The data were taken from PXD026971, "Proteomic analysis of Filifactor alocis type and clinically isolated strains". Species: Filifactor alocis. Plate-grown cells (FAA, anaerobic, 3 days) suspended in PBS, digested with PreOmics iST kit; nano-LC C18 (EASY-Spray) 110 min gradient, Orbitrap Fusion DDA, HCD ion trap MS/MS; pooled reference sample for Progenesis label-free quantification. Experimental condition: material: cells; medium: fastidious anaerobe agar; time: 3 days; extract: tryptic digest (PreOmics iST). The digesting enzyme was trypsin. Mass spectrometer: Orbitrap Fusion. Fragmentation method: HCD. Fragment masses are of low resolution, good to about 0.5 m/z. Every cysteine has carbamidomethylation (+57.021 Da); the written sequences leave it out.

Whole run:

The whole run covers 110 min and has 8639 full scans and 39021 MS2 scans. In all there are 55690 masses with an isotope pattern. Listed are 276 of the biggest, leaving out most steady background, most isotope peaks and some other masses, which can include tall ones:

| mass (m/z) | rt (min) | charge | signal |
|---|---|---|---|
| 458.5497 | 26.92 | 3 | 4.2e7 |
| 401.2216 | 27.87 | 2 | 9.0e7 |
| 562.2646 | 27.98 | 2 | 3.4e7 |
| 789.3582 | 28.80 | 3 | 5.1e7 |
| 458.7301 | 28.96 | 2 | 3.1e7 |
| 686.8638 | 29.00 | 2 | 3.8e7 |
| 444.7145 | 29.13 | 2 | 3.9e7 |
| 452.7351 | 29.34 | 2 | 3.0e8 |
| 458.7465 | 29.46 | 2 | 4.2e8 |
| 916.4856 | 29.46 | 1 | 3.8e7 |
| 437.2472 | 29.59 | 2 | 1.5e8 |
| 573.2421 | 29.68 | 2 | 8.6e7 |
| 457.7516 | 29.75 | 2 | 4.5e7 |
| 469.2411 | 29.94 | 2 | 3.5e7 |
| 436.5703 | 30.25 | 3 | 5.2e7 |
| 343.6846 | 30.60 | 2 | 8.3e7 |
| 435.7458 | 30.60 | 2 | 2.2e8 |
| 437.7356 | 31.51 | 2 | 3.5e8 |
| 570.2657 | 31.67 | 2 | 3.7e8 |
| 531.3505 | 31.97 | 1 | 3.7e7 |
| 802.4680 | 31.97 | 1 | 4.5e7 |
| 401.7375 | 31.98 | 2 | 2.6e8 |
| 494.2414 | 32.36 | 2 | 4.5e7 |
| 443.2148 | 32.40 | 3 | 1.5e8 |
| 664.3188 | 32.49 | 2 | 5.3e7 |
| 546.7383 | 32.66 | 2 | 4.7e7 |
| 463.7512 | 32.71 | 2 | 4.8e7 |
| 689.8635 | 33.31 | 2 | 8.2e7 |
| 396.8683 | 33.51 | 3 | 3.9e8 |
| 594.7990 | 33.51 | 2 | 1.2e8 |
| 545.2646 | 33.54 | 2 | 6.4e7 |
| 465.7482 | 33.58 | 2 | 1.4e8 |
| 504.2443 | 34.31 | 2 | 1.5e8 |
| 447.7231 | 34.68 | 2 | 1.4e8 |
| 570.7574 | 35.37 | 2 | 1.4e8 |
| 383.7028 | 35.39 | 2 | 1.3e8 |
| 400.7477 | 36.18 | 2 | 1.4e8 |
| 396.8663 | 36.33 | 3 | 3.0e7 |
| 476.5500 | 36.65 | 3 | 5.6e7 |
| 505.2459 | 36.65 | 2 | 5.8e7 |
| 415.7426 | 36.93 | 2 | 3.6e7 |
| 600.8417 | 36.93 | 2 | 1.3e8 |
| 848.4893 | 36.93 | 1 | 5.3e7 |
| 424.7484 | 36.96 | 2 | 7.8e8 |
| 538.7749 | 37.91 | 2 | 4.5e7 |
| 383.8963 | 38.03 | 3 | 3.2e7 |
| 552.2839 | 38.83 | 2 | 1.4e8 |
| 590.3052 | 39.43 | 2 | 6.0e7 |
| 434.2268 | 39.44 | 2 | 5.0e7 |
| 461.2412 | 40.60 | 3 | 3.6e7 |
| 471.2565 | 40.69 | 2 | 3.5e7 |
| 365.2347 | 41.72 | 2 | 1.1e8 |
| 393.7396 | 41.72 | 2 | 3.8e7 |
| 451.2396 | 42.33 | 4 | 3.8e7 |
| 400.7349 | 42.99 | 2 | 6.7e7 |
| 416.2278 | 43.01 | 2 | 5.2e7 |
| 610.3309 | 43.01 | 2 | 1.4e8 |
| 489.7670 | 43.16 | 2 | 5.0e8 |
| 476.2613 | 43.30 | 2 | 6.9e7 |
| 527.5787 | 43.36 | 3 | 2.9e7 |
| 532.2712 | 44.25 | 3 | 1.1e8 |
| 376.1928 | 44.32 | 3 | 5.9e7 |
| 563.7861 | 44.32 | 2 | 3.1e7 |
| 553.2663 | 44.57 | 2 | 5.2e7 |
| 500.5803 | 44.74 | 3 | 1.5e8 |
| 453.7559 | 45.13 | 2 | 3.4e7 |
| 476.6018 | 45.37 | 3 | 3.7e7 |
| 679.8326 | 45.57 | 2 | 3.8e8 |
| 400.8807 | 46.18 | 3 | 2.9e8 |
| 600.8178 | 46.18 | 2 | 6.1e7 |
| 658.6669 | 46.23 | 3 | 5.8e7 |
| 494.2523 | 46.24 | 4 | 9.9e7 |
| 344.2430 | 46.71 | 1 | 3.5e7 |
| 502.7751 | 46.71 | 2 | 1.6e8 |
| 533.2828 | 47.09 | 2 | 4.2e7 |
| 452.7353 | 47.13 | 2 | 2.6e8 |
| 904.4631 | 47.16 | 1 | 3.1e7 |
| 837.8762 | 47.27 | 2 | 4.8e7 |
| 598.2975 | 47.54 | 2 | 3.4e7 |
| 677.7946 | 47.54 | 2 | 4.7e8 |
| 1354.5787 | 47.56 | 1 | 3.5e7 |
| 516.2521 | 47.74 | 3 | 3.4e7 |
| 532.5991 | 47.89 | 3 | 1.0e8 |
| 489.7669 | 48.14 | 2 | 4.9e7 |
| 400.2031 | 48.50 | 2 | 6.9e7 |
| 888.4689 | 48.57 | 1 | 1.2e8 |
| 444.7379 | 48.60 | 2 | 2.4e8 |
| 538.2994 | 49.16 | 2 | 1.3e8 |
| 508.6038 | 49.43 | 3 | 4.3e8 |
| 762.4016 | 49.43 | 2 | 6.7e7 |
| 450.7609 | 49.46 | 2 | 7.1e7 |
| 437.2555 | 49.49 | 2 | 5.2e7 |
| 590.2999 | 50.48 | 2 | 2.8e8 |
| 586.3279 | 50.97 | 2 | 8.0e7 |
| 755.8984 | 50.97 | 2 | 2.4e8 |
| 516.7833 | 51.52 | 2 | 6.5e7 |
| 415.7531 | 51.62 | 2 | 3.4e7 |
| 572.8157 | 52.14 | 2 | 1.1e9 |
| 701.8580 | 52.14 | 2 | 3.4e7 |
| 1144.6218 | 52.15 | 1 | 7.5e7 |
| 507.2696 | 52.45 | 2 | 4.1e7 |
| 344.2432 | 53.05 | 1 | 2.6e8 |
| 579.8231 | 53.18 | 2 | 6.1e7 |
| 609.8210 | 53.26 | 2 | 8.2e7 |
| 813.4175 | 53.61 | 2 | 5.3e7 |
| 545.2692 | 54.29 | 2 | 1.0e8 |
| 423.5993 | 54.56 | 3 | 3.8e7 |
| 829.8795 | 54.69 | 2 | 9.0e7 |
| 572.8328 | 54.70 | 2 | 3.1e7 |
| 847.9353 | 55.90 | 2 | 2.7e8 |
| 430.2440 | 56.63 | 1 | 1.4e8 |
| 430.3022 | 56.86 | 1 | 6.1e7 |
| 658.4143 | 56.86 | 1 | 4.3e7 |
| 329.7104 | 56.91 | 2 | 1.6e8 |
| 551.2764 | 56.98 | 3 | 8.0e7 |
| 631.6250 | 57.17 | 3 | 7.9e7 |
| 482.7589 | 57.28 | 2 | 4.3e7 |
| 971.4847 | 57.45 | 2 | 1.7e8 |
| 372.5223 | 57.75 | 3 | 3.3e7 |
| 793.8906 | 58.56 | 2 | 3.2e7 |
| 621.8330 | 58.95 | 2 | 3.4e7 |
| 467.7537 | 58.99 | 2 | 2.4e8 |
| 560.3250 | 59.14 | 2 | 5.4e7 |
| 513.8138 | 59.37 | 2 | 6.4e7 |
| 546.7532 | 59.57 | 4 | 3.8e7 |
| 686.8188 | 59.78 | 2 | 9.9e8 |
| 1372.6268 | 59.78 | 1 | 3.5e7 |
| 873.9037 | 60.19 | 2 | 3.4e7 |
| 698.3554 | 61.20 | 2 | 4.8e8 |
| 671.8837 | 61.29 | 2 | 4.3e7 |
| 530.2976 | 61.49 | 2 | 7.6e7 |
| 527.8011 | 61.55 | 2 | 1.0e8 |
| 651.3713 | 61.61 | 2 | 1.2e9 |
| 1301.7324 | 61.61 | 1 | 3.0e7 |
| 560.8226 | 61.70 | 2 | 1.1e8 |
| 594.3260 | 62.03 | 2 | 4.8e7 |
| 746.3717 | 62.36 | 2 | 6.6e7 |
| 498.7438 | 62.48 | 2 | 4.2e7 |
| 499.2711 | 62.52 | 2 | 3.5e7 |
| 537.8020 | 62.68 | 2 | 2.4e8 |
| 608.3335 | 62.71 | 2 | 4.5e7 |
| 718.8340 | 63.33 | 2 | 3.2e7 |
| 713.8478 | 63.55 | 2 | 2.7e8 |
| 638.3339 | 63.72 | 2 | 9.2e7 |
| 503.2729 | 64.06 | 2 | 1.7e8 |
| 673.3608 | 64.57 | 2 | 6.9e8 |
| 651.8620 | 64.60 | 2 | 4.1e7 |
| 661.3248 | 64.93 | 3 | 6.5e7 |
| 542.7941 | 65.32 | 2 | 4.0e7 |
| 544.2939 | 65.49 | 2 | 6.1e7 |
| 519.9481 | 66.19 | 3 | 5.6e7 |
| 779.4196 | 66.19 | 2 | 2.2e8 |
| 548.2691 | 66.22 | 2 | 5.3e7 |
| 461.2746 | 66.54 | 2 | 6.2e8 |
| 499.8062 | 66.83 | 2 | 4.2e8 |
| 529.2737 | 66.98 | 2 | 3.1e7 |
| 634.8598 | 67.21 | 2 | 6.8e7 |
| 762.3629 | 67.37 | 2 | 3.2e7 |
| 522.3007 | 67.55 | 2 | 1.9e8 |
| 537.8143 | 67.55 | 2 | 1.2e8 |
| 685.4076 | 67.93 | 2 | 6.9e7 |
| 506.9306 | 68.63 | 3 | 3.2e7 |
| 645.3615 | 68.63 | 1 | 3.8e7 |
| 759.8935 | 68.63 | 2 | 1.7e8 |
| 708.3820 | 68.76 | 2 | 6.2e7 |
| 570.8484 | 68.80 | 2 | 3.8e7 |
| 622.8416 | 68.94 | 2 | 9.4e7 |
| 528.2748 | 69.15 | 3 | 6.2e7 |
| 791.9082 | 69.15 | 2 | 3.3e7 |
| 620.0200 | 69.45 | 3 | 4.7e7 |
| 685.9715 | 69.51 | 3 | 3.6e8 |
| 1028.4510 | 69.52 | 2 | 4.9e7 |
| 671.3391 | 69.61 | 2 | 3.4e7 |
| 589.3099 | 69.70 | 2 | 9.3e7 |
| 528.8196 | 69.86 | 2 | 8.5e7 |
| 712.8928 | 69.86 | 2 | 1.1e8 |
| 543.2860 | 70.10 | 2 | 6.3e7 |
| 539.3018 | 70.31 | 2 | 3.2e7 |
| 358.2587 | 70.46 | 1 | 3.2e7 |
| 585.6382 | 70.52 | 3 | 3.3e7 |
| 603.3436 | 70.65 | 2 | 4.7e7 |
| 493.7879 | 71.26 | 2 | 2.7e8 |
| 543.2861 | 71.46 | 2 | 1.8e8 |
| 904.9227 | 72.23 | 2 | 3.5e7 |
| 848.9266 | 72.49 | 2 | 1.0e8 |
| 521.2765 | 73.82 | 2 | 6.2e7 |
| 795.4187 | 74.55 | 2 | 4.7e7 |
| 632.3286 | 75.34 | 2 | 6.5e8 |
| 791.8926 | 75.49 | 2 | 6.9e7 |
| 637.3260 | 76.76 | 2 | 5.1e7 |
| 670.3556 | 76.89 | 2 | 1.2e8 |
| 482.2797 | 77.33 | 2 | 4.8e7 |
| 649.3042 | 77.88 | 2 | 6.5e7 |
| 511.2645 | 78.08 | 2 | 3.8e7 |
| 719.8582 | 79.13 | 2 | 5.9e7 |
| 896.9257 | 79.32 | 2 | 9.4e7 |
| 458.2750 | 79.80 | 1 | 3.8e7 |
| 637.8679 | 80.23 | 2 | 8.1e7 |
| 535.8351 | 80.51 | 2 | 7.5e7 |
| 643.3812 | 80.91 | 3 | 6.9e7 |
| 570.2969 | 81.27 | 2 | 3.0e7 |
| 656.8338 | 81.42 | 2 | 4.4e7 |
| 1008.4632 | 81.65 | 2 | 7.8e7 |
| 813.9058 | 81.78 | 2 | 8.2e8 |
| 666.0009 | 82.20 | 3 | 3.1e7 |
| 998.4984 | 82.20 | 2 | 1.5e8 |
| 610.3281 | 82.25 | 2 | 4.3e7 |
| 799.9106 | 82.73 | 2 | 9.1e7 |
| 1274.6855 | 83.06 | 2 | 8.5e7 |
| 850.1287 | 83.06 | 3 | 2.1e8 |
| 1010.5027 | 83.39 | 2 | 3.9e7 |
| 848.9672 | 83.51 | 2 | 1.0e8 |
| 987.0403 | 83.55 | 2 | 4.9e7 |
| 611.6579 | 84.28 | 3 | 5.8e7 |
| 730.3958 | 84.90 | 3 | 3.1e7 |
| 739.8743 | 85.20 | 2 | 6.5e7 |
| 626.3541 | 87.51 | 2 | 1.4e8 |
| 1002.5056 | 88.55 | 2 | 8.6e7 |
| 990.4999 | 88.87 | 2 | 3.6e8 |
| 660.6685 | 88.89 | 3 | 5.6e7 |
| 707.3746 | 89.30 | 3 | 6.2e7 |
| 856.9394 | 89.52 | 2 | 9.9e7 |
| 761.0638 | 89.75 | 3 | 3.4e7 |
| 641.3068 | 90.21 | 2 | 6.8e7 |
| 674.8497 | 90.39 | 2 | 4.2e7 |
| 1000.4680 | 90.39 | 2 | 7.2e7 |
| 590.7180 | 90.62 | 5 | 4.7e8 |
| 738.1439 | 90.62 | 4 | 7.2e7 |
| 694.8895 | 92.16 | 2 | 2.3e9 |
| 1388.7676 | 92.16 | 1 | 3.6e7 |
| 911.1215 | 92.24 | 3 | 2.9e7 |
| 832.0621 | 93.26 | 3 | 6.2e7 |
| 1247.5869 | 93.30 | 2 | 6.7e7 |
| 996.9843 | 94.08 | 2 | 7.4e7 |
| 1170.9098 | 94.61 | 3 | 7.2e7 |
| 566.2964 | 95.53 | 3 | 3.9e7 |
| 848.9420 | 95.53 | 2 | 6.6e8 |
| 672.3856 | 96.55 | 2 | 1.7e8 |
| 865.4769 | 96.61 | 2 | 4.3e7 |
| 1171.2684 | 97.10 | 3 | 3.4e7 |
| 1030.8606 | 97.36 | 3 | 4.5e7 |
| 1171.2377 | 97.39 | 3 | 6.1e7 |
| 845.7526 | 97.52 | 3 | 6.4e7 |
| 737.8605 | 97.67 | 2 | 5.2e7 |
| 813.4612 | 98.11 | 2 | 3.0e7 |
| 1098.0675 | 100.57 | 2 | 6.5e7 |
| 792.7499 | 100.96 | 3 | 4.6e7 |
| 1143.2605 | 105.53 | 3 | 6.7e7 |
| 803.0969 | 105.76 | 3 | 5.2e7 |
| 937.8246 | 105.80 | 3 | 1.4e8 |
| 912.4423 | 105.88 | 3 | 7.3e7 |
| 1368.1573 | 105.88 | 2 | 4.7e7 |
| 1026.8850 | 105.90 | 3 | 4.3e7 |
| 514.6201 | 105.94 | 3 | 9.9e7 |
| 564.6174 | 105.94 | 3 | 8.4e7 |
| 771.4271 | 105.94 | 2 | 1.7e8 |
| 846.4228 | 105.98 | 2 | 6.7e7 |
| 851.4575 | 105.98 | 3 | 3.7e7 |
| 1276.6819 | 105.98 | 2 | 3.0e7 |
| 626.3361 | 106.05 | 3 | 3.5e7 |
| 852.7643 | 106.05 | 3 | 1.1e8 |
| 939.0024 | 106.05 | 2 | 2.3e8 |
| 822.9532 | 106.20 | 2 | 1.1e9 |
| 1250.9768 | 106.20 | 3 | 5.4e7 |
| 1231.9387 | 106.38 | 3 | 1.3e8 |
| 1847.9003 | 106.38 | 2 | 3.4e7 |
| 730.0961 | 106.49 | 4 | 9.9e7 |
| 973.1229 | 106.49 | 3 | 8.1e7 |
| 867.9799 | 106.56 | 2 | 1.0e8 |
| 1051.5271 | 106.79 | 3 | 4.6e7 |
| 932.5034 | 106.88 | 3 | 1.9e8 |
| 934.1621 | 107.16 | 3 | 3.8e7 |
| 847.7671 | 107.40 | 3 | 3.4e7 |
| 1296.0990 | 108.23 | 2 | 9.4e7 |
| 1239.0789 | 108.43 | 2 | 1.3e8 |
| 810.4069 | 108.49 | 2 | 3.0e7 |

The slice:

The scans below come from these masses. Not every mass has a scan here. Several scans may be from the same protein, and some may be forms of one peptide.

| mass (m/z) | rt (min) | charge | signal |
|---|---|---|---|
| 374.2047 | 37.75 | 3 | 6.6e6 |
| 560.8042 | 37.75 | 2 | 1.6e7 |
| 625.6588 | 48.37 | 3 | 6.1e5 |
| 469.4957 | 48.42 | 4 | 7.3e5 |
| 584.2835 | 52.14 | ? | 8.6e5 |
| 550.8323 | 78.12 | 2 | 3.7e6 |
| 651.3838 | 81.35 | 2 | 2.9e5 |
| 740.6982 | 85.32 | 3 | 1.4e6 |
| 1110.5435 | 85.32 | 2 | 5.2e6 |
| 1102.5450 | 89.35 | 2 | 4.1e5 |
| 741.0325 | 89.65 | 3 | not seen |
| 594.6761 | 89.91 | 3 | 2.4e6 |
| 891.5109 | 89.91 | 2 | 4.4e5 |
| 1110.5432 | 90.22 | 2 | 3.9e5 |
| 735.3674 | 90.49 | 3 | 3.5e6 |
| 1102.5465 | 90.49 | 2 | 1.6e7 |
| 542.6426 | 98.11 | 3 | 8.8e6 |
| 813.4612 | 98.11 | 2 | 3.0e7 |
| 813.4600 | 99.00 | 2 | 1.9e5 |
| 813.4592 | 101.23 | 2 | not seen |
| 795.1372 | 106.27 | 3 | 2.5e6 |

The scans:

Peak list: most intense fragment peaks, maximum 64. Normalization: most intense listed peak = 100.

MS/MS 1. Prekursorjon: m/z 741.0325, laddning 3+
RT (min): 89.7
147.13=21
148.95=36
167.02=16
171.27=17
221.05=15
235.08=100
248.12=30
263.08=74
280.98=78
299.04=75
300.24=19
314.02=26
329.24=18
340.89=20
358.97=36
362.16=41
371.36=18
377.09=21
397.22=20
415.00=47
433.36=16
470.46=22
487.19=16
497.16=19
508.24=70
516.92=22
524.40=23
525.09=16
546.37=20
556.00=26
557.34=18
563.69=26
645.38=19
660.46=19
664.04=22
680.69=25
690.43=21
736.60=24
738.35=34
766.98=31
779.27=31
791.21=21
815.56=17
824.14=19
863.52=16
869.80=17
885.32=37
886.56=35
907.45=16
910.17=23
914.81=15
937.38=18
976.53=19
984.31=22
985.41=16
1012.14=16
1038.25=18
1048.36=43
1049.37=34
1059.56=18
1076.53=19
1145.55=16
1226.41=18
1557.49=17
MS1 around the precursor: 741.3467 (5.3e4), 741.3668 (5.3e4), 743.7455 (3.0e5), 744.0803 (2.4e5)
Best candidate: VYVVDSPVAELYM(+15.99)TEPYTK with an M+1 precursor (very strong, 99%)
Protein: Electron transfer flavoprotein FAD-binding domain protein (etfA, D6GPW9)
Explained peaks:
  235.08 a2
  263.08 b2
  508.24 y4
  1048.36 y8
  362.16 b3
  885.32 y7
  1049.37 y8 isotope
  738.35 y6
  779.27 y13++
  248.12 y2
  147.13 y1
  1059.56 b10

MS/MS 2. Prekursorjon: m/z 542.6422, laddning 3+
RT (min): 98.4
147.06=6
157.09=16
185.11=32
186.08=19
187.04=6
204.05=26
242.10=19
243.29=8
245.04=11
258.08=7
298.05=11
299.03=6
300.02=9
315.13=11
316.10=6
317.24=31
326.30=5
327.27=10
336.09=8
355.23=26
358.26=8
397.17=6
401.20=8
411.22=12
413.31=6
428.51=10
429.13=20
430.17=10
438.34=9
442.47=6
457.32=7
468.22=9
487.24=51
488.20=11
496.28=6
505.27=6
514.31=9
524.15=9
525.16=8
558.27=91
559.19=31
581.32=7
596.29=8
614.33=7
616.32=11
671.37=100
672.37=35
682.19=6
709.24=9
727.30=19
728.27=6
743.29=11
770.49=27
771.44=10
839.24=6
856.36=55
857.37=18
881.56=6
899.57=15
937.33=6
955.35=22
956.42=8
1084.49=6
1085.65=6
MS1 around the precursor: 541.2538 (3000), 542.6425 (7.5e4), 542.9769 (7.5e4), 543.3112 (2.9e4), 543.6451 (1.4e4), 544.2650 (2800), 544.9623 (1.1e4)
Best candidate: LADELGQEVIAGLIGK (very strong, 99%)
Protein: Electron transfer flavoprotein FAD-binding domain protein (etfA, D6GPW9)
Explained peaks:
  671.37 y7
  558.27 y6
  856.36 b8
  487.24 y5
  672.37 y7 isotope
  185.11 b2
  317.24 y3
  559.19 y6 isotope
  770.49 y8
  204.05 y2
  955.35 b9
  429.13 b4
  727.30 b7
  857.37 b8 isotope
  157.09 a2
  899.57 y9
  411.22 b4-H2O
  488.20 y5 isotope
  428.51 b8++
  771.44 y8 isotope
  514.31 y10++
  709.24 b7-H2O
  300.02 b3
  524.15 b5-H2O
  956.42 b9 isotope
  336.09 y7++
  401.20 a4
  581.32 b6-H2O
  505.27 y10-H2O++
  147.06 y1
  413.31 y4-NH3
  881.56 y9-H2O
  728.27 b7 isotope
  1084.49 y11
  937.33 b9-H2O

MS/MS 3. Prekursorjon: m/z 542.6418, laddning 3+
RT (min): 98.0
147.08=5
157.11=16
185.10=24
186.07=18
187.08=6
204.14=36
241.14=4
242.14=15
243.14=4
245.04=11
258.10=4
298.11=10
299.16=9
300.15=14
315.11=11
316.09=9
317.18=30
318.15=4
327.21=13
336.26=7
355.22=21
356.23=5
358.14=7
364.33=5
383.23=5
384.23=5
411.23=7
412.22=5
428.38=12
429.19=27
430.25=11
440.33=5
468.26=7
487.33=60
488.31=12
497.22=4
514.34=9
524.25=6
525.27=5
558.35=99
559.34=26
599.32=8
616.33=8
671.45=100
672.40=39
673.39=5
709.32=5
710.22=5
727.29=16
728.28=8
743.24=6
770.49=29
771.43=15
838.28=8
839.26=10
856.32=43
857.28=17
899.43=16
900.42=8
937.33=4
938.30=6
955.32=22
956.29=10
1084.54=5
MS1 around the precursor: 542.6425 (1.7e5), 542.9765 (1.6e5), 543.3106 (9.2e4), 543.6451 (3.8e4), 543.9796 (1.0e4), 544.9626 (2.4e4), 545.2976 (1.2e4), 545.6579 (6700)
Same precursor as scan 2 and at about the same time. Recurring here: that scan's y5, y6, y7, y7++, y8, y9, y10++ and y11.
Best candidate: LADELGQEVIAGLIGK (very strong, 99%)
Protein: Electron transfer flavoprotein FAD-binding domain protein (etfA, D6GPW9)
Explained peaks:
  671.45 y7
  558.35 y6
  487.33 y5
  856.32 b8
  672.40 y7 isotope
  204.14 y2
  317.18 y3
  770.49 y8
  429.19 b4
  559.34 y6 isotope
  185.10 b2
  955.32 b9
  857.28 b8 isotope
  727.29 b7
  157.11 a2
  899.43 y9
  771.43 y8 isotope
  300.15 b3
  488.31 y5 isotope
  430.25 y4
  956.29 b9 isotope
  514.34 y10++
  599.32 b6 or y12++
  900.42 y9 isotope
  728.28 b7 isotope
  411.23 b4-H2O
  336.26 y7++
  524.25 b5-H2O
  1084.54 y11
  709.32 b7-H2O
  147.08 y1

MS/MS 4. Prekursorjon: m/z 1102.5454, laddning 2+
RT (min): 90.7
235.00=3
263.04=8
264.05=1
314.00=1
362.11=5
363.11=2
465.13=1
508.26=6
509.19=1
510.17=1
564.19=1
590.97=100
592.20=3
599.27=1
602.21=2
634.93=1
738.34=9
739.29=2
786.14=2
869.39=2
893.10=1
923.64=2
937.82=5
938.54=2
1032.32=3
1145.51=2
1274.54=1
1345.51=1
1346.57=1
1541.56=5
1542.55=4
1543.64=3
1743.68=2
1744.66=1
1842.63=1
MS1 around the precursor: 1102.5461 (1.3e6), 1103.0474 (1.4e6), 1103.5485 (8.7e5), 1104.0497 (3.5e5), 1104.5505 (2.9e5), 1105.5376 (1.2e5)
Best candidate: VYVVDSPVAELYMTEPYTK (very strong, 99%)
Protein: Electron transfer flavoprotein FAD-binding domain protein (etfA, D6GPW9)
Explained peaks:
  738.34 y6
  263.04 b2
  508.26 y4
  362.11 b3
  1541.56 y13
  1542.55 y13 isotope
  235.00 a2
  1032.32 y8
  869.39 y7
  739.29 y6 isotope
  363.11 b3 isotope
  509.19 y4 isotope

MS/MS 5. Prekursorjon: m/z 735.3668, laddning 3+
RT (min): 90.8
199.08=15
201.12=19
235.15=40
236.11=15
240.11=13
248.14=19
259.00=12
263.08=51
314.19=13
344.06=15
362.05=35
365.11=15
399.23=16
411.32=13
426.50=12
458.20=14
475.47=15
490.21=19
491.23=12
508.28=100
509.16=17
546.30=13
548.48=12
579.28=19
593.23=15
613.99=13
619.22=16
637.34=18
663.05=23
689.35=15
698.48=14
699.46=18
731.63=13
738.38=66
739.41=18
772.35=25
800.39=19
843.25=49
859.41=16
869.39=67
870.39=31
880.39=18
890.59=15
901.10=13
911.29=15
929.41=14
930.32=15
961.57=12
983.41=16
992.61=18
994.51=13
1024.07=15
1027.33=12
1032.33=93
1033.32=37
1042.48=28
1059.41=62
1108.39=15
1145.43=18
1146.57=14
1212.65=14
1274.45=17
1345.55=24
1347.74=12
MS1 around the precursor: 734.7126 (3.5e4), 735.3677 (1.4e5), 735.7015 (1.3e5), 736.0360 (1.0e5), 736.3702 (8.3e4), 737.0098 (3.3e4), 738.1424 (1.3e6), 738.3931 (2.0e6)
The same neutral mass as scan 4, in a different charge state and at about the same time. Recurring here: scan 4's b2, b3, y4, y6, y7 and y8.
Best candidate: VYVVDSPVAELYMTEPYTK (very strong, 99%)
Protein: Electron transfer flavoprotein FAD-binding domain protein (etfA, D6GPW9)
Explained peaks:
  508.28 y4
  1032.33 y8
  869.39 y7
  738.38 y6
  1059.41 b10
  263.08 b2
  235.15 a2
  1033.32 y8 isotope
  362.05 b3
  870.39 y7 isotope
  1345.55 y11
  248.14 y2
  490.21 y4-H2O
  1145.43 y9
  739.41 y6 isotope
  637.34 y5
  1274.45 y10
  509.16 y4 isotope
  619.22 y5-H2O
  859.41 b8
  930.32 b9
  344.06 b3-H2O
  1146.57 y9 isotope
  411.32 y3

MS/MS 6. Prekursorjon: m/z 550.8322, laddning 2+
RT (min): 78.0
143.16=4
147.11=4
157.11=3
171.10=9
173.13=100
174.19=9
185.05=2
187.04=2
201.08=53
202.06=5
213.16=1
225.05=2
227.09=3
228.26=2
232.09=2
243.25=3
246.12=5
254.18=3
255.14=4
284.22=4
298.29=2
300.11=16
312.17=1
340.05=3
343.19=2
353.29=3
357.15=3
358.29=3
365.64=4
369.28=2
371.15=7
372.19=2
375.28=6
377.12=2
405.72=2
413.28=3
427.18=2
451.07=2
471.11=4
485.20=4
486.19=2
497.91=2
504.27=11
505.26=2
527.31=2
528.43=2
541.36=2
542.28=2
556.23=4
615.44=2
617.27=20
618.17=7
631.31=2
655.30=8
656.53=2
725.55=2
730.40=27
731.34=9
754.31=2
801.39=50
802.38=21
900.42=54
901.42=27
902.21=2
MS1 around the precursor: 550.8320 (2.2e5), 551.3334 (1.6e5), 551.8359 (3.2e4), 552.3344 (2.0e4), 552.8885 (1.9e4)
Best candidate: SIVAIIEEVK (very strong, 99%)
Protein: Electron transfer flavoprotein FAD-binding domain protein (etfA, D6GPW9)
Explained peaks:
  173.13 a2
  900.42 y8
  201.08 b2
  801.39 y7
  730.40 y6
  901.42 y8 isotope
  802.38 y7 isotope
  617.27 y5
  300.11 b3
  504.27 y4
  731.34 y6 isotope
  371.15 b4
  618.17 y5 isotope
  375.28 y3
  246.12 y2
  147.11 y1
  365.64 y6++
  357.15 y3-H2O
  353.29 b4-H2O
  372.19 b4 isotope
  505.26 y4 isotope

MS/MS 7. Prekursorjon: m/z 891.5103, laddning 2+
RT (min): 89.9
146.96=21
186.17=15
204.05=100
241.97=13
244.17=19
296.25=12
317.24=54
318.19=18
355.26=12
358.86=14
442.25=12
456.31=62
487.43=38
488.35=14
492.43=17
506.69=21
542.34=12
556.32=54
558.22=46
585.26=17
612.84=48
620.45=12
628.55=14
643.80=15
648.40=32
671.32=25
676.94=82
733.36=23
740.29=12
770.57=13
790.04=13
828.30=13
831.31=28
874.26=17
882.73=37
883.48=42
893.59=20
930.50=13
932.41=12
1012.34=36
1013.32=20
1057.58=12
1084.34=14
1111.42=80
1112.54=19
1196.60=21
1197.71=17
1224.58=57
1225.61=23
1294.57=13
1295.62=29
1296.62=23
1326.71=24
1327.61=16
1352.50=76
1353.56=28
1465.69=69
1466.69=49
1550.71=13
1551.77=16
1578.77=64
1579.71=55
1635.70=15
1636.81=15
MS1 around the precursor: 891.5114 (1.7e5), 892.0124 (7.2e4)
Relative to scan 2, this peptide measures about 156.10 Da heavier. The peaks in common include scan 2's y1, y2, y3, y5, y6, y7, y8 and y11. Shifted by that mass, divided by the ion's charge: scan 2's b3 to 456.31 (b4 here), b4 to 585.26 (b5 here), b7 to 883.48 (b8 here), b8 to 1012.34 (b9 here), b8++ to 506.69 (b9++ here).
Best candidate: RLADELGQEVIAGLIGK (very strong, 99%)
Protein: Electron transfer flavoprotein FAD-binding domain protein (etfA, D6GPW9)
Explained peaks:
  204.05 y2
  676.94 b13++
  1111.42 b10
  1352.50 b13
  1465.69 b14
  1578.77 b15
  456.31 b4
  1224.58 b11
  1579.71 b15 isotope
  317.24 y3
  556.32 b10++
  1466.69 b14 isotope
  612.84 b11++
  558.22 y6
  883.48 b8
  487.43 y5
  882.73 parent-H2O++
  1012.34 b9
  648.40 b12++
  1295.62 b12
  1353.56 b13 isotope
  671.32 y7
  1326.71 y13
  1225.61 b11 isotope
  733.36 b14++
  1296.62 b12 isotope
  1196.60 a11
  146.96 y1
  506.69 b9++
  1013.32 b9 isotope
  1112.54 b10 isotope
  585.26 b5
  1327.61 y13 isotope
  1635.70 b16
  1636.81 b16 isotope
  186.17 y2-H2O
  488.35 y5 isotope
  1084.34 y11
  790.04 b15++
  241.97 a2
  770.57 y8
  442.25 b8++

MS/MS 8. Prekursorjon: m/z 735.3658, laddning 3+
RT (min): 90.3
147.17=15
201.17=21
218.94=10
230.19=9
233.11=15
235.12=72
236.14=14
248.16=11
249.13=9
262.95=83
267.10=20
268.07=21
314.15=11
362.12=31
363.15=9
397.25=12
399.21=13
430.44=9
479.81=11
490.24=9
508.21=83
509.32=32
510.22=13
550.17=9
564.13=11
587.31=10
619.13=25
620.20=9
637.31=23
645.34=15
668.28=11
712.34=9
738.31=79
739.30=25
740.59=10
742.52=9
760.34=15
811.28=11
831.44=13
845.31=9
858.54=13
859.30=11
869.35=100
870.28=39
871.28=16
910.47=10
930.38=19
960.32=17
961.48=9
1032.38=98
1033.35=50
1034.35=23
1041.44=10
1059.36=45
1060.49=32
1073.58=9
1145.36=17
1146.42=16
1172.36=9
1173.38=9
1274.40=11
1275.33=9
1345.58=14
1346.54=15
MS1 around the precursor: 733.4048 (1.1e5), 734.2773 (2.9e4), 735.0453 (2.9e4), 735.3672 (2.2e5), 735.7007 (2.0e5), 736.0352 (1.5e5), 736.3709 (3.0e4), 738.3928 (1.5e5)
The same neutral mass as scan 4, in a different charge state and at about the same time. Shared peaks include scan 4's b2, b3, y4, y6, y7 and y8.
Best candidate: VYVVDSPVAELYMTEPYTK (very strong, 99%)
Protein: Electron transfer flavoprotein FAD-binding domain protein (etfA, D6GPW9)
Explained peaks:
  869.35 y7
  1032.38 y8
  508.21 y4
  262.95 b2
  738.31 y6
  235.12 a2
  1033.35 y8 isotope
  1059.36 b10
  870.28 y7 isotope
  1060.49 b10 isotope
  509.32 y4 isotope
  362.12 b3
  739.30 y6 isotope
  637.31 y5
  930.38 b9
  1145.36 y9
  147.17 y1
  760.34 b7
  645.34 b6-H2O
  1346.54 y11 isotope
  1345.58 y11
  1274.40 y10
  248.16 y2
  668.28 b12++
  1041.44 b10-H2O
  1275.33 y10 isotope
  363.15 b3 isotope

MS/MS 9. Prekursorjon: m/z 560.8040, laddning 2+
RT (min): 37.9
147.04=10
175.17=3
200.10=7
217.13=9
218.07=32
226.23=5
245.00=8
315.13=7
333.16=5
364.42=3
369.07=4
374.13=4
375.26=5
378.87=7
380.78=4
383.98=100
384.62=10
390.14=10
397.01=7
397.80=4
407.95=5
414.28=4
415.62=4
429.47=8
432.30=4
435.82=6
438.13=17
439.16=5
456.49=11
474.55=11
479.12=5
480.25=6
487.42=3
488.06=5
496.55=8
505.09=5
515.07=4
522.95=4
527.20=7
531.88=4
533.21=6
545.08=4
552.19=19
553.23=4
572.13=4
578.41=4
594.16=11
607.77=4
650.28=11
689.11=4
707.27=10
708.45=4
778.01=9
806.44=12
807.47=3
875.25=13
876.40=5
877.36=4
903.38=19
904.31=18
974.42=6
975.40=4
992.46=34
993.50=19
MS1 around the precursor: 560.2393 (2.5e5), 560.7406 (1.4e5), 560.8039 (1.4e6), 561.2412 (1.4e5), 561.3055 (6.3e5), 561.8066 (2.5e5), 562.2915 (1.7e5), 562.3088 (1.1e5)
Best candidate: KGEVINFDAK (very strong, 99%)
Protein: Electron transfer flavoprotein FAD-binding domain protein (etfA, D6GPW9)
Explained peaks:
  992.46 y9
  218.07 y2
  903.38 b8
  993.50 y9 isotope
  806.44 y7
  594.16 y5
  707.27 y6
  147.04 y1
  496.55 y9++
  200.10 y2-H2O
  527.20 b5
  480.25 y4
  333.16 y3
  414.28 b4
  708.45 y6 isotope
  807.47 y7 isotope

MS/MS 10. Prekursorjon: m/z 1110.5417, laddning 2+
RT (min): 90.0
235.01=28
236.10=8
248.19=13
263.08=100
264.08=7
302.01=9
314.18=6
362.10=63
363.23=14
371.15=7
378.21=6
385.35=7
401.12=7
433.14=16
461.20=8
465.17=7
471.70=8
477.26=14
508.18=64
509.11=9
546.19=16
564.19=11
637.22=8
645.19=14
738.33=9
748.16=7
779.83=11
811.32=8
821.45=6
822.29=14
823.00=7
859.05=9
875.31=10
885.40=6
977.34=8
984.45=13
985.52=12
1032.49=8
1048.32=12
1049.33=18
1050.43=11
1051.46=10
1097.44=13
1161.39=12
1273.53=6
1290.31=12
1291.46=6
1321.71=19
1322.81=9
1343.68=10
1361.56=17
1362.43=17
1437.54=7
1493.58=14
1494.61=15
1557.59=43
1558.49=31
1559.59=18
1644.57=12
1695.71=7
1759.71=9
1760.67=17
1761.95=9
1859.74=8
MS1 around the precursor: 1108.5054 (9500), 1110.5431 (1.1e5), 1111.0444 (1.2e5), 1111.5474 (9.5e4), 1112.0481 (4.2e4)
Relative to scan 5, this peptide measures about 15.99 Da heavier. Recurring here: that scan's b2, b3, y2, y4, y5 and y6. Shifted by that mass: scan 5's y7 to 885.40, y8 to 1048.32, y9 to 1161.39, y11 to 1361.56.
Best candidate: VYVVDSPVAELYM(+15.99)TEPYTK (very strong, 99%)
Protein: Electron transfer flavoprotein FAD-binding domain protein (etfA, D6GPW9)
Explained peaks:
  263.08 b2
  508.18 y4
  362.10 b3
  1557.59 y13
  1558.49 y13 isotope
  235.01 a2
  1362.43 y11 isotope
  1361.56 y11
  433.14 a4
  363.23 b3 isotope
  645.19 b6-H2O
  248.19 y2
  1161.39 y9
  1644.57 y14
  1048.32 y8
  779.83 y13++
  738.33 y6
  1759.71 y15
  509.11 y4 isotope
  637.22 y5
  461.20 b4
  1695.71 b15-NH3
  823.00 y14++
  1273.53 y10-NH3
  885.40 y7

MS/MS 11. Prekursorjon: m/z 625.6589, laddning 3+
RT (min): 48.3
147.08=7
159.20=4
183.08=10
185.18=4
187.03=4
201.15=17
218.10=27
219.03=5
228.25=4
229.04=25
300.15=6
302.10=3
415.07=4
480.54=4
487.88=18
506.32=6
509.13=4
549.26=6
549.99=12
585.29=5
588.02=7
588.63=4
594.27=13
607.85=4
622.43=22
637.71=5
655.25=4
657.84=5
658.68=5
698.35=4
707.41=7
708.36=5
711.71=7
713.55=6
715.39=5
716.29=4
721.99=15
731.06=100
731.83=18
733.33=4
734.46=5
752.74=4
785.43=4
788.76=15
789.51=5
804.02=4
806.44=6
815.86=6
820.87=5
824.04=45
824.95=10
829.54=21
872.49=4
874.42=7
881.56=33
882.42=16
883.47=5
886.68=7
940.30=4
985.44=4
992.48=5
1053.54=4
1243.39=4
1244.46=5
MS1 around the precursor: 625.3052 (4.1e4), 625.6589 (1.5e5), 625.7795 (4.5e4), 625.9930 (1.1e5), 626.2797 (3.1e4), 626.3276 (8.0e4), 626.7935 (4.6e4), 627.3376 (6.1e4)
Against scan 9, this peptide measures about 754.36 Da heavier. The peaks in common include that scan's y1, y2, y5, y6, y7 and y9.
Best candidate: LDADPSRKGEVINFDAK (very strong, 99%)
Protein: Electron transfer flavoprotein FAD-binding domain protein (etfA, D6GPW9)
Explained peaks:
  731.06 y13++
  824.04 y15++
  881.56 y16++
  218.10 y2
  229.04 b2
  829.54 b15++
  487.88 y13+++ or y9-H2O++
  201.15 a2 or y2-NH3
  721.99 y13-H2O++
  788.76 y14++
  594.27 y5
  549.99 y15+++
  707.41 y6
  147.08 y1
  300.15 b3
  806.44 y7
  992.48 y9
  698.35 b13++
  415.07 b4

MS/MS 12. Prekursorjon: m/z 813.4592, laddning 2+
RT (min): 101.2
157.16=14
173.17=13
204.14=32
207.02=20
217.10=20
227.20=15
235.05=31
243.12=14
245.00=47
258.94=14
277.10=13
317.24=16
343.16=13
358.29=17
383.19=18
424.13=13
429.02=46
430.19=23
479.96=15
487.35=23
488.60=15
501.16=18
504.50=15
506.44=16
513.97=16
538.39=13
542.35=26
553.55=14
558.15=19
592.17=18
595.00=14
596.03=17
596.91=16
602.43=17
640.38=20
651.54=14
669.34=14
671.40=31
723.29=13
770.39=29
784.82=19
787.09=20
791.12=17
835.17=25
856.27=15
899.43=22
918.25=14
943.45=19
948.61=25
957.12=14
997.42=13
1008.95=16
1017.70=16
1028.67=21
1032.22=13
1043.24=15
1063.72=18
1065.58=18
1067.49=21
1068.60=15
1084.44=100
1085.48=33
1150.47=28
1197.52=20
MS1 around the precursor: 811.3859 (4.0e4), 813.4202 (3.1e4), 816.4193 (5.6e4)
The same neutral mass as scan 3, at another charge, but 3 min later. Recurring here: scan 3's y2, y3, y5, y6, y7, y8, y9 and y11.
Best candidate: LADELGQEVIAGLIGK (very strong, 99%)
Protein: Electron transfer flavoprotein FAD-binding domain protein (etfA, D6GPW9)
Explained peaks:
  1084.44 y11
  429.02 b4
  1085.48 y11 isotope
  204.14 y2
  671.40 y7
  770.39 y8
  542.35 b5
  487.35 y5
  899.43 y9
  1067.49 y11-NH3
  1197.52 y12
  558.15 y6
  317.24 y3
  856.27 b8
  157.16 a2

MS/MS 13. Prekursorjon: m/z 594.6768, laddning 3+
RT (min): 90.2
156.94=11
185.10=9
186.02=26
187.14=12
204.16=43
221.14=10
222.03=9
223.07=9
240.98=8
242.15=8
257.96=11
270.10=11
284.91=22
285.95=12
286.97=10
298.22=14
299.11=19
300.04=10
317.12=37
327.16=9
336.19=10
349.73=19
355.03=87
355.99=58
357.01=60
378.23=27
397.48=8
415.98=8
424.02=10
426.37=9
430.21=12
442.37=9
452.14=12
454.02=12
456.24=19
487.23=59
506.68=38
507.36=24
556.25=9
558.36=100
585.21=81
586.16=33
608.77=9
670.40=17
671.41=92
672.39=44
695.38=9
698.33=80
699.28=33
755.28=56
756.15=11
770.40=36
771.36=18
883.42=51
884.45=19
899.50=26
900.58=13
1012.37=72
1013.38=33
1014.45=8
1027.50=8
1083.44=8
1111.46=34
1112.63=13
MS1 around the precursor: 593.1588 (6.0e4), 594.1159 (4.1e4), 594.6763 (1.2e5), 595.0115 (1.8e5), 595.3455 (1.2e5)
Same neutral mass as scan 7, at another charge and at about the same time. The peaks in common include that scan's b10, b10++, y2, y3, y5, y6, y7 and y8.
Best candidate: RLADELGQEVIAGLIGK (very strong, 99%)
Protein: Electron transfer flavoprotein FAD-binding domain protein (etfA, D6GPW9)
Explained peaks:
  558.36 y6
  671.41 y7
  585.21 b5
  698.33 b6
  1012.37 b9
  487.23 y5
  755.28 b7
  883.42 b8
  672.39 y7 isotope
  204.16 y2
  506.68 b9++
  317.12 y3
  770.40 y8
  1111.46 b10
  1013.38 b9 isotope
  699.28 b6 isotope
  586.16 b5 isotope
  378.23 b7++
  899.50 y9
  186.02 y2-H2O
  884.45 b8 isotope
  349.73 b6++
  299.11 y3-H2O
  456.24 b4
  771.36 y8 isotope
  1112.63 b10 isotope
  900.58 y9 isotope
  430.21 y4
  756.15 b7 isotope
  270.10 b2
  336.19 y7++
  442.37 b8++
  556.25 b10++
  1027.50 y10

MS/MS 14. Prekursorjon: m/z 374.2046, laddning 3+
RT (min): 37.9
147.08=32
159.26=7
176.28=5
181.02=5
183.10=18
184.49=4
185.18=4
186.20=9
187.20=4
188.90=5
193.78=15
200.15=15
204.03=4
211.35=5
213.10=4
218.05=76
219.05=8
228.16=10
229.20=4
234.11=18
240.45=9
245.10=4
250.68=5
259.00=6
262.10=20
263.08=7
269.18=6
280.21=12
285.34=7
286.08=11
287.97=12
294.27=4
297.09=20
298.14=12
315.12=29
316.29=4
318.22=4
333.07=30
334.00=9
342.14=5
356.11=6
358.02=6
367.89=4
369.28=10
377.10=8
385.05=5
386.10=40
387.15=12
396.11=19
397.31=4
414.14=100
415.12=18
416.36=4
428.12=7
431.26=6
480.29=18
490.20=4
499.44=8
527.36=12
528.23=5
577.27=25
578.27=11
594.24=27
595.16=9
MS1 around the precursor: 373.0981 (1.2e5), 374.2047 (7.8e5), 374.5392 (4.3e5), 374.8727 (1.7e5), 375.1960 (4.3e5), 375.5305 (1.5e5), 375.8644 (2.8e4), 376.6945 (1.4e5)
Same neutral mass as scan 9, in a different charge state and at about the same time. The peaks in common include scan 9's b4, b5, y1, y2, y3, y4 and y5.
Best candidate: KGEVINFDAK (very strong, 99%)
Protein: Electron transfer flavoprotein FAD-binding domain protein (etfA, D6GPW9)
Explained peaks:
  414.14 b4
  218.05 y2
  147.08 y1
  333.07 y3
  315.12 b3
  594.24 y5
  297.09 b3-H2O
  396.11 b4-H2O
  480.29 y4
  415.12 b4 isotope
  200.15 y2-H2O
  527.36 b5
  186.20 b2
  595.16 y5 isotope
  528.23 b5 isotope

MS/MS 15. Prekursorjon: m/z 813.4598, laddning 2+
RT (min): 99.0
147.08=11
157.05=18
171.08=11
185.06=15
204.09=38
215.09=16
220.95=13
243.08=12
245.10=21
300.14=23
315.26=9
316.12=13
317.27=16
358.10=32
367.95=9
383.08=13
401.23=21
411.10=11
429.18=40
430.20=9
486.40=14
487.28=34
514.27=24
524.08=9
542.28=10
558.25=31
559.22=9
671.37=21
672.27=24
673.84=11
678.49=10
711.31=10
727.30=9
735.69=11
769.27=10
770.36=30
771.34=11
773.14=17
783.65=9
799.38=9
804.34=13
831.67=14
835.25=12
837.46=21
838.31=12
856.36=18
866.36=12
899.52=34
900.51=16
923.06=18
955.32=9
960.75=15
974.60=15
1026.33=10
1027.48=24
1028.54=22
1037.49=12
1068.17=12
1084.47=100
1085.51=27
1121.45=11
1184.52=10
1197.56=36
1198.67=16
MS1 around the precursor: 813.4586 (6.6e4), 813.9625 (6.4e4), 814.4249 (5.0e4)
Same neutral mass as scan 2, at another charge. The peaks in common include scan 2's y2, y3, y5, y6, y7, y8, y9 and y11.
Best candidate: LADELGQEVIAGLIGK (very strong, 99%)
Protein: Electron transfer flavoprotein FAD-binding domain protein (etfA, D6GPW9)
Explained peaks:
  1084.47 y11
  429.18 b4
  204.09 y2
  1197.56 y12
  487.28 y5
  899.52 y9
  558.25 y6
  770.36 y8
  1085.51 y11 isotope
  1027.48 y10
  514.27 a5 or y10++
  300.14 b3
  671.37 y7
  401.23 a4
  157.05 a2
  856.36 b8
  317.27 y3
  1198.67 y12 isotope
  900.51 y9 isotope
  185.06 b2
  804.34 parent-H2O++
  771.34 y8 isotope
  147.08 y1
  1121.45 b11-H2O
  411.10 b4-H2O
  542.28 b5
  727.30 b7
  955.32 b9
  559.22 y6 isotope

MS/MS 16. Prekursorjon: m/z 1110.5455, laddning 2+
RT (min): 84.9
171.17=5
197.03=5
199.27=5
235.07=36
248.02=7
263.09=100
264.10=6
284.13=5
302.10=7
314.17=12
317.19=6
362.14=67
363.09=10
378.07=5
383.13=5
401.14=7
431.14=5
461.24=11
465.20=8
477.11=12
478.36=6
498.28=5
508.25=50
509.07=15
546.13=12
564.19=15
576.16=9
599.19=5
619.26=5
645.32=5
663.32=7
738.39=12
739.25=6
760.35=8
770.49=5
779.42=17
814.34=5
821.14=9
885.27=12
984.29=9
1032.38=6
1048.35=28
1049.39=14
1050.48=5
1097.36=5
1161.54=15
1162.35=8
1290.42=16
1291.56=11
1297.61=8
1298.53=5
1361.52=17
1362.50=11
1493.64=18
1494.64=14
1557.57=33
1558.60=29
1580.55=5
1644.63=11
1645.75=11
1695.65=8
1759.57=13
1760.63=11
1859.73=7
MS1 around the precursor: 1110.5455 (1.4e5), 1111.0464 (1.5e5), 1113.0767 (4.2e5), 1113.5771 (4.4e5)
Same precursor as scan 10, but 5 min earlier. The peaks in common include scan 10's y7, y8, y9, y11, y13, y13++, y14 and y15.
Best candidate: VYVVDSPVAELYM(+15.99)TEPYTK (very strong, 99%)
Protein: Electron transfer flavoprotein FAD-binding domain protein (etfA, D6GPW9)
Explained peaks:
  263.09 b2
  362.14 b3
  508.25 y4
  235.07 a2
  1557.57 y13
  1558.60 y13 isotope
  1048.35 y8
  1361.52 y11
  779.42 y13++
  1290.42 y10
  509.07 y4 isotope
  1161.54 y9
  1049.39 y8 isotope
  1759.57 y15
  738.39 y6
  885.27 y7
  1760.63 y15 isotope
  1291.56 y10 isotope
  1645.75 y14 isotope
  1362.50 y11 isotope
  461.24 b4
  1644.63 y14
  363.09 b3 isotope
  576.16 b5
  1162.35 y9 isotope
  1695.65 b15-NH3
  760.35 b7
  663.32 b6
  248.02 y2
  739.25 y6 isotope
  770.49 y13-H2O++
  645.32 b6-H2O
  619.26 y5-H2O

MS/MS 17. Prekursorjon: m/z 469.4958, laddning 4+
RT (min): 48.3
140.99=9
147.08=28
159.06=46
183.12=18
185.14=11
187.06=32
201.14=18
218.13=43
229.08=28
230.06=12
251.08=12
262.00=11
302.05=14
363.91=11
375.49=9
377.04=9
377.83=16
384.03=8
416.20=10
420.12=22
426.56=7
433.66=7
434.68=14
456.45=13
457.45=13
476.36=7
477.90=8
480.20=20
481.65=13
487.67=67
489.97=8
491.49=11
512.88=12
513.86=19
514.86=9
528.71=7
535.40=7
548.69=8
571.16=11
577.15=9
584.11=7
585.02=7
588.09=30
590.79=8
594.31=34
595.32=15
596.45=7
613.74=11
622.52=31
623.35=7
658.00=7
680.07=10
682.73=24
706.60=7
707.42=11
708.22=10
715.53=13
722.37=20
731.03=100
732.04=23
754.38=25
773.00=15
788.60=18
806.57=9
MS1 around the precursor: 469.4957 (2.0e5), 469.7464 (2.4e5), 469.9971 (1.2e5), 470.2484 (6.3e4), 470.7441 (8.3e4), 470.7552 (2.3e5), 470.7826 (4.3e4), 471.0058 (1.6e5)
Same neutral mass as scan 11, at another charge and at about the same time. Recurring here: that scan's b2, y1, y2, y5, y6, y13++ and y14++.
Best candidate: LDADPSRKGEVINFDAK (very strong, 99%)
Protein: Electron transfer flavoprotein FAD-binding domain protein (etfA, D6GPW9)
Explained peaks:
  731.03 y13++
  487.67 y13+++ or y9-H2O++
  218.13 y2
  594.31 y5
  229.08 b2
  147.08 y1
  480.20 y4
  201.14 a2 or y2-NH3
  788.60 y14++
  595.32 y5 isotope
  707.42 y6
  585.02 b11++
  535.40 b10++

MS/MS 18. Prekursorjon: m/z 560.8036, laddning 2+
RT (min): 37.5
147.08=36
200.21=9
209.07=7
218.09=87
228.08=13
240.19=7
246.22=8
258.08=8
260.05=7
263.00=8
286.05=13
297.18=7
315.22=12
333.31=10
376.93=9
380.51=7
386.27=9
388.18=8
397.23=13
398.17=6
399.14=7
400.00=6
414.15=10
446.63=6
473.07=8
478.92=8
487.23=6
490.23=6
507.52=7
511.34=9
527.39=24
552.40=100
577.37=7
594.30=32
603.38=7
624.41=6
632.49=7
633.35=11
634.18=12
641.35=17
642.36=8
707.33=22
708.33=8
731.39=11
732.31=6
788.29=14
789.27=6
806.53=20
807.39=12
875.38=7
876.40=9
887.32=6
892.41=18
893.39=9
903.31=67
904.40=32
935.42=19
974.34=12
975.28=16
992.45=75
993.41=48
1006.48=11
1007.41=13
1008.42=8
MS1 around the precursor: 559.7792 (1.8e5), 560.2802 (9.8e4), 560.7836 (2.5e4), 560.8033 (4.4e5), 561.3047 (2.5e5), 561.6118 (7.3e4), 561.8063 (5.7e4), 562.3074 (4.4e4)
The same neutral mass as scan 14, in a different charge state and at about the same time. Shared peaks include scan 14's b3, b4, b5, y1, y2 and y5.
Best candidate: KGEVINFDAK (very strong, 99%)
Protein: Electron transfer flavoprotein FAD-binding domain protein (etfA, D6GPW9)
Explained peaks:
  218.09 y2
  992.45 y9
  903.31 b8
  993.41 y9 isotope
  147.08 y1
  594.30 y5
  904.40 b8 isotope
  527.39 b5
  707.33 y6
  806.53 y7
  935.42 y8
  641.35 b6
  788.29 b7
  397.23 b4-NH3
  807.39 y7 isotope
  315.22 b3
  414.15 b4
  642.36 b6 isotope
  708.33 y6 isotope
  875.38 a8
  297.18 b3-H2O
  624.41 b6-NH3
  789.27 b7 isotope

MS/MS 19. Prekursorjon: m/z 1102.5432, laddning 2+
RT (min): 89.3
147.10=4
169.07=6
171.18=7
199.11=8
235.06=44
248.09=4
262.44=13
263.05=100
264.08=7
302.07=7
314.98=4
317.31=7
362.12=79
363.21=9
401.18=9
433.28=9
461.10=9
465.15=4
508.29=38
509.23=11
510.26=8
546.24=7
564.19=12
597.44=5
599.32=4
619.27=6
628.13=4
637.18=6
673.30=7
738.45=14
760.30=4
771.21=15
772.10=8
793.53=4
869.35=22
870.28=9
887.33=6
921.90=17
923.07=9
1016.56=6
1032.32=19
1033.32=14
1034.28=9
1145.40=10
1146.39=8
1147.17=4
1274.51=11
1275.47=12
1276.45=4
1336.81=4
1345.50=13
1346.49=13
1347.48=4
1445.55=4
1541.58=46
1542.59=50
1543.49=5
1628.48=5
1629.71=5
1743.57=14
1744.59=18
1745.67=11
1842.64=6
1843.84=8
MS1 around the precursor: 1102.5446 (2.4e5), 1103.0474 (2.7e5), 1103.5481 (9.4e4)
The same neutral mass as scan 8, in a different charge state. Shared peaks include scan 8's y4, y5, y6, y7, y8, y9, y10 and y11.
Best candidate: VYVVDSPVAELYMTEPYTK (very strong, 99%)
Protein: Electron transfer flavoprotein FAD-binding domain protein (etfA, D6GPW9)
Explained peaks:
  263.05 b2
  362.12 b3
  1542.59 y13 isotope
  1541.58 y13
  235.06 a2
  508.29 y4
  869.35 y7
  1032.32 y8
  1744.59 y15 isotope
  921.90 y16++
  771.21 y13++
  738.45 y6
  1743.57 y15
  1033.32 y8 isotope
  1345.50 y11
  1346.49 y11 isotope
  564.19 y9-H2O++
  509.23 y4 isotope
  1274.51 y10
  1145.40 y9
  363.21 b3 isotope
  433.28 a4
  461.10 b4
  870.28 y7 isotope
  1146.39 y9 isotope
  1843.84 y16 isotope
  673.30 y11++
  1842.64 y16
  619.27 y5-H2O
  637.18 y5
  248.09 y2
  760.30 b7
  147.10 y1

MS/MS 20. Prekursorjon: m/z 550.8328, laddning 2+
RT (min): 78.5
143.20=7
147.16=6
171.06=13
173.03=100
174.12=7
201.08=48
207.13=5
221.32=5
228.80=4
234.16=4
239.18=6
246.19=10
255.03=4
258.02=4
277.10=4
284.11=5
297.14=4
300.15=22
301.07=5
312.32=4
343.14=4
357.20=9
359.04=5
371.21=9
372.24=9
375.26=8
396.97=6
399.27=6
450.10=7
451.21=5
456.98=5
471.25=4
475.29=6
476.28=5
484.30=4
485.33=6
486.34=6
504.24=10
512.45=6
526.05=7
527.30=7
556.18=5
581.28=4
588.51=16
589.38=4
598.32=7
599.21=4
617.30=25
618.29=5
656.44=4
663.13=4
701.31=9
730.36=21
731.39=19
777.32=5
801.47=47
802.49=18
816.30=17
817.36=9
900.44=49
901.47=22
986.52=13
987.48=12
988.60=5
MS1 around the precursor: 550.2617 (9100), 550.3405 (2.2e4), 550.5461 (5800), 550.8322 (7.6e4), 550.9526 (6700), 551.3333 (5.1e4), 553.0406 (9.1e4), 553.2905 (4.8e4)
Same precursor as scan 6 and at about the same time. Recurring here: scan 6's y1, y2, y3, y4, y5, y6, y7 and y8.
Best candidate: SIVAIIEEVK (very strong, 99%)
Protein: Electron transfer flavoprotein FAD-binding domain protein (etfA, D6GPW9)
Explained peaks:
  173.03 a2
  900.44 y8
  201.08 b2
  801.47 y7
  617.30 y5
  901.47 y8 isotope
  300.15 b3
  730.36 y6
  802.49 y7 isotope
  504.24 y4
  246.19 y2
  357.20 y3-H2O
  371.21 b4
  375.26 y3
  147.16 y1
  618.29 y5 isotope
  484.30 b5
  343.14 a4

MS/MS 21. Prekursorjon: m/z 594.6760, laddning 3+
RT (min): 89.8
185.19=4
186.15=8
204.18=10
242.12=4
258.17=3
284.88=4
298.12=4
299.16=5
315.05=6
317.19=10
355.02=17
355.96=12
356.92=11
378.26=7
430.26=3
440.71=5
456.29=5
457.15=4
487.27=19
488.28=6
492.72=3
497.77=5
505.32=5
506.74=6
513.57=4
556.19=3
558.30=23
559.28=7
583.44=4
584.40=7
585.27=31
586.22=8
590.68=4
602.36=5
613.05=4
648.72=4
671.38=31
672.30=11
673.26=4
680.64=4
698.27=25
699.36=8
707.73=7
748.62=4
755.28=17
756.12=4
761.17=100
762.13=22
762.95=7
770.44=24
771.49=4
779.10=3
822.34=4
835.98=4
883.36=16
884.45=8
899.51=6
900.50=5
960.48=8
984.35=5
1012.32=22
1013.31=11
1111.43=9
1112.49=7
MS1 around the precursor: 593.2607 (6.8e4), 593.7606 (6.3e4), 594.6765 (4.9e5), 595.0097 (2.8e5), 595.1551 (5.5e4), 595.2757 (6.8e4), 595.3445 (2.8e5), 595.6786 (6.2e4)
Same neutral mass as scan 7, in a different charge state and at about the same time. Shared peaks include that scan's b10, b10++, y2, y3, y5, y6, y7 and y8.
Best candidate: RLADELGQEVIAGLIGK (very strong, 99%)
Protein: Electron transfer flavoprotein FAD-binding domain protein (etfA, D6GPW9)
Explained peaks:
  671.38 y7
  585.27 b5
  698.27 b6
  770.44 y8
  558.30 y6
  1012.32 b9
  487.27 y5
  755.28 b7
  883.36 b8
  672.30 y7 isotope
  1013.31 b9 isotope
  204.18 y2
  317.19 y3
  1111.43 b10
  186.15 y2-H2O
  586.22 b5 isotope
  884.45 b8 isotope
  699.36 b6 isotope
  1112.49 b10 isotope
  378.26 b7++
  559.28 y6 isotope
  899.51 y9
  506.74 b9++
  488.28 y5 isotope
  456.29 b4
  299.16 y3-H2O
  756.12 b7 isotope
  771.49 y8 isotope
  242.12 a2
  556.19 b10++
  430.26 y4

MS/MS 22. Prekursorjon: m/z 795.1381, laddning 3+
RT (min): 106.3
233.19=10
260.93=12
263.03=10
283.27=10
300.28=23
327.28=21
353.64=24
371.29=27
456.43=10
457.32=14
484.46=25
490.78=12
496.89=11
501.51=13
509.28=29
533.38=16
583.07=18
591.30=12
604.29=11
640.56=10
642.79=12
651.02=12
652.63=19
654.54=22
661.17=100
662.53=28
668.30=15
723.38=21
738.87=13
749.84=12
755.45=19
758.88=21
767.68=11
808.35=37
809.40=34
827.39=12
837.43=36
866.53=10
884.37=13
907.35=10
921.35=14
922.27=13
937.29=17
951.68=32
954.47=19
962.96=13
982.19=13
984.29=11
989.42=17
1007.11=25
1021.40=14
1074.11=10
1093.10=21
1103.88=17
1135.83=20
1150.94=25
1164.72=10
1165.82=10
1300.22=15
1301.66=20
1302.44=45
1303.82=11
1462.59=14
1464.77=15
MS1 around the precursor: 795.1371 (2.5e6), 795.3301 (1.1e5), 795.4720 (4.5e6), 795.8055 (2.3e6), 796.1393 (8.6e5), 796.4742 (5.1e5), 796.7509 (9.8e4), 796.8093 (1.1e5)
Against scan 6, this peptide measures about 1282.74 Da heavier. The peaks in common include that scan's b3 and b4. Moved by the same mass, divided by the ion's charge: that scan's y6++ to 1007.11 (y19++ here).
Best candidate: SIVAIIEEVKPAIVLFGATSIGR (strong, 90%)
Protein: Electron transfer flavoprotein FAD-binding domain protein (etfA, D6GPW9)
Explained peaks:
  661.17 y7
  808.35 y8
  837.43 b8-H2O
  371.29 b4
  1007.11 y19++
  300.28 b3
  1301.66 y13
  954.47 b9
  533.38 y5
  921.35 y9
  827.39 a8
  604.29 y6

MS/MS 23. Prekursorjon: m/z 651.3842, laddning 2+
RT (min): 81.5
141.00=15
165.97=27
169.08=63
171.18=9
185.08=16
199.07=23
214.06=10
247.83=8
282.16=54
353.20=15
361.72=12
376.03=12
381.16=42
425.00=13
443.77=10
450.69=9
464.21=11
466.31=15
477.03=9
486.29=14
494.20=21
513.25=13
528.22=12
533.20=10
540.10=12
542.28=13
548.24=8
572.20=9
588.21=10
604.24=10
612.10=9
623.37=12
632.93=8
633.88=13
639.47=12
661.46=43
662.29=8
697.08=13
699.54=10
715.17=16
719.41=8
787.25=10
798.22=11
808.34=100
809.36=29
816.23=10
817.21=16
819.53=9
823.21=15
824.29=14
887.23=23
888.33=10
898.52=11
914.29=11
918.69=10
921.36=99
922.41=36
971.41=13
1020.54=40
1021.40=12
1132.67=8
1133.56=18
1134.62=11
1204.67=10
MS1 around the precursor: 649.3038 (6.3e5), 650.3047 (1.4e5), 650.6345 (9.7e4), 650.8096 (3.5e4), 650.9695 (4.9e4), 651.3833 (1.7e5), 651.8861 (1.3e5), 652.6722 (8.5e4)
Against scan 22, the neutral mass is about 1081.64 Da lighter. Shared peaks include that scan's y5, y6, y7, y8 and y9.
Best candidate: PAIVLFGATSIGR (very strong, 99%)
Protein: Electron transfer flavoprotein FAD-binding domain protein (etfA, D6GPW9)
Explained peaks:
  808.34 y8
  921.36 y9
  169.08 b2
  282.16 b3
  661.46 y7
  381.16 b4
  1020.54 y10
  922.41 y9 isotope
  809.36 y8 isotope
  494.20 b5
  1133.56 y11
  141.00 a2
  353.20 a4
  466.31 a5
  1021.40 y10 isotope
  623.37 b6-H2O
  1134.62 y11 isotope
  533.20 y5
  604.24 y6
  214.06 y2-H2O
  1204.67 y12
  662.29 y7 isotope

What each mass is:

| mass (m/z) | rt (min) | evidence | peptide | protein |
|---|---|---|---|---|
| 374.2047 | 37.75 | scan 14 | KGEVINFDAK | etfA |
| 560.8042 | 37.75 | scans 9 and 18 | KGEVINFDAK | etfA |
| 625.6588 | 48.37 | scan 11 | LDADPSRKGEVINFDAK | etfA |
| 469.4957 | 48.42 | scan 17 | LDADPSRKGEVINFDAK | etfA |
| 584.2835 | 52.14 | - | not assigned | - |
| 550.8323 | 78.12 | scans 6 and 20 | SIVAIIEEVK | etfA |
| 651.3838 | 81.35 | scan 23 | PAIVLFGATSIGR | etfA |
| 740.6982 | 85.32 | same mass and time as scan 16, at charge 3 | VYVVDSPVAELYM(+15.99)TEPYTK | etfA |
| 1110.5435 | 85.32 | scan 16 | VYVVDSPVAELYM(+15.99)TEPYTK | etfA |
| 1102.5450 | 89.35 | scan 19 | VYVVDSPVAELYMTEPYTK | etfA |
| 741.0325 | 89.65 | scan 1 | VYVVDSPVAELYM(+15.99)TEPYTK with an M+1 precursor | etfA |
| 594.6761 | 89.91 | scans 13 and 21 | RLADELGQEVIAGLIGK | etfA |
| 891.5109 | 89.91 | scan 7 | RLADELGQEVIAGLIGK | etfA |
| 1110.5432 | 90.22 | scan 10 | VYVVDSPVAELYM(+15.99)TEPYTK | etfA |
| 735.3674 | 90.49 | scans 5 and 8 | VYVVDSPVAELYMTEPYTK | etfA |
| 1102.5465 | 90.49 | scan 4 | VYVVDSPVAELYMTEPYTK | etfA |
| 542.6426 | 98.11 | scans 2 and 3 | LADELGQEVIAGLIGK | etfA |
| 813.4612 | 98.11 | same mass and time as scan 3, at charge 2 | LADELGQEVIAGLIGK | etfA |
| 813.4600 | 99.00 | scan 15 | LADELGQEVIAGLIGK | etfA |
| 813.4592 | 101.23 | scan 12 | LADELGQEVIAGLIGK | etfA |
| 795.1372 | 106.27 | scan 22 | SIVAIIEEVKPAIVLFGATSIGR | etfA |

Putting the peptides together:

- Scans 1, 2, 3, 4, 5, 6, 7, 8, 9, 10, 11, 12, 13, 14, 15, 16, 17, 18, 19, 20, 21, 22 and 23: 8 peptides of Electron transfer flavoprotein FAD-binding domain protein (etfA, D6GPW9). These scans cover residues 23-39, 56-97 and 162-178 of its 329 residues.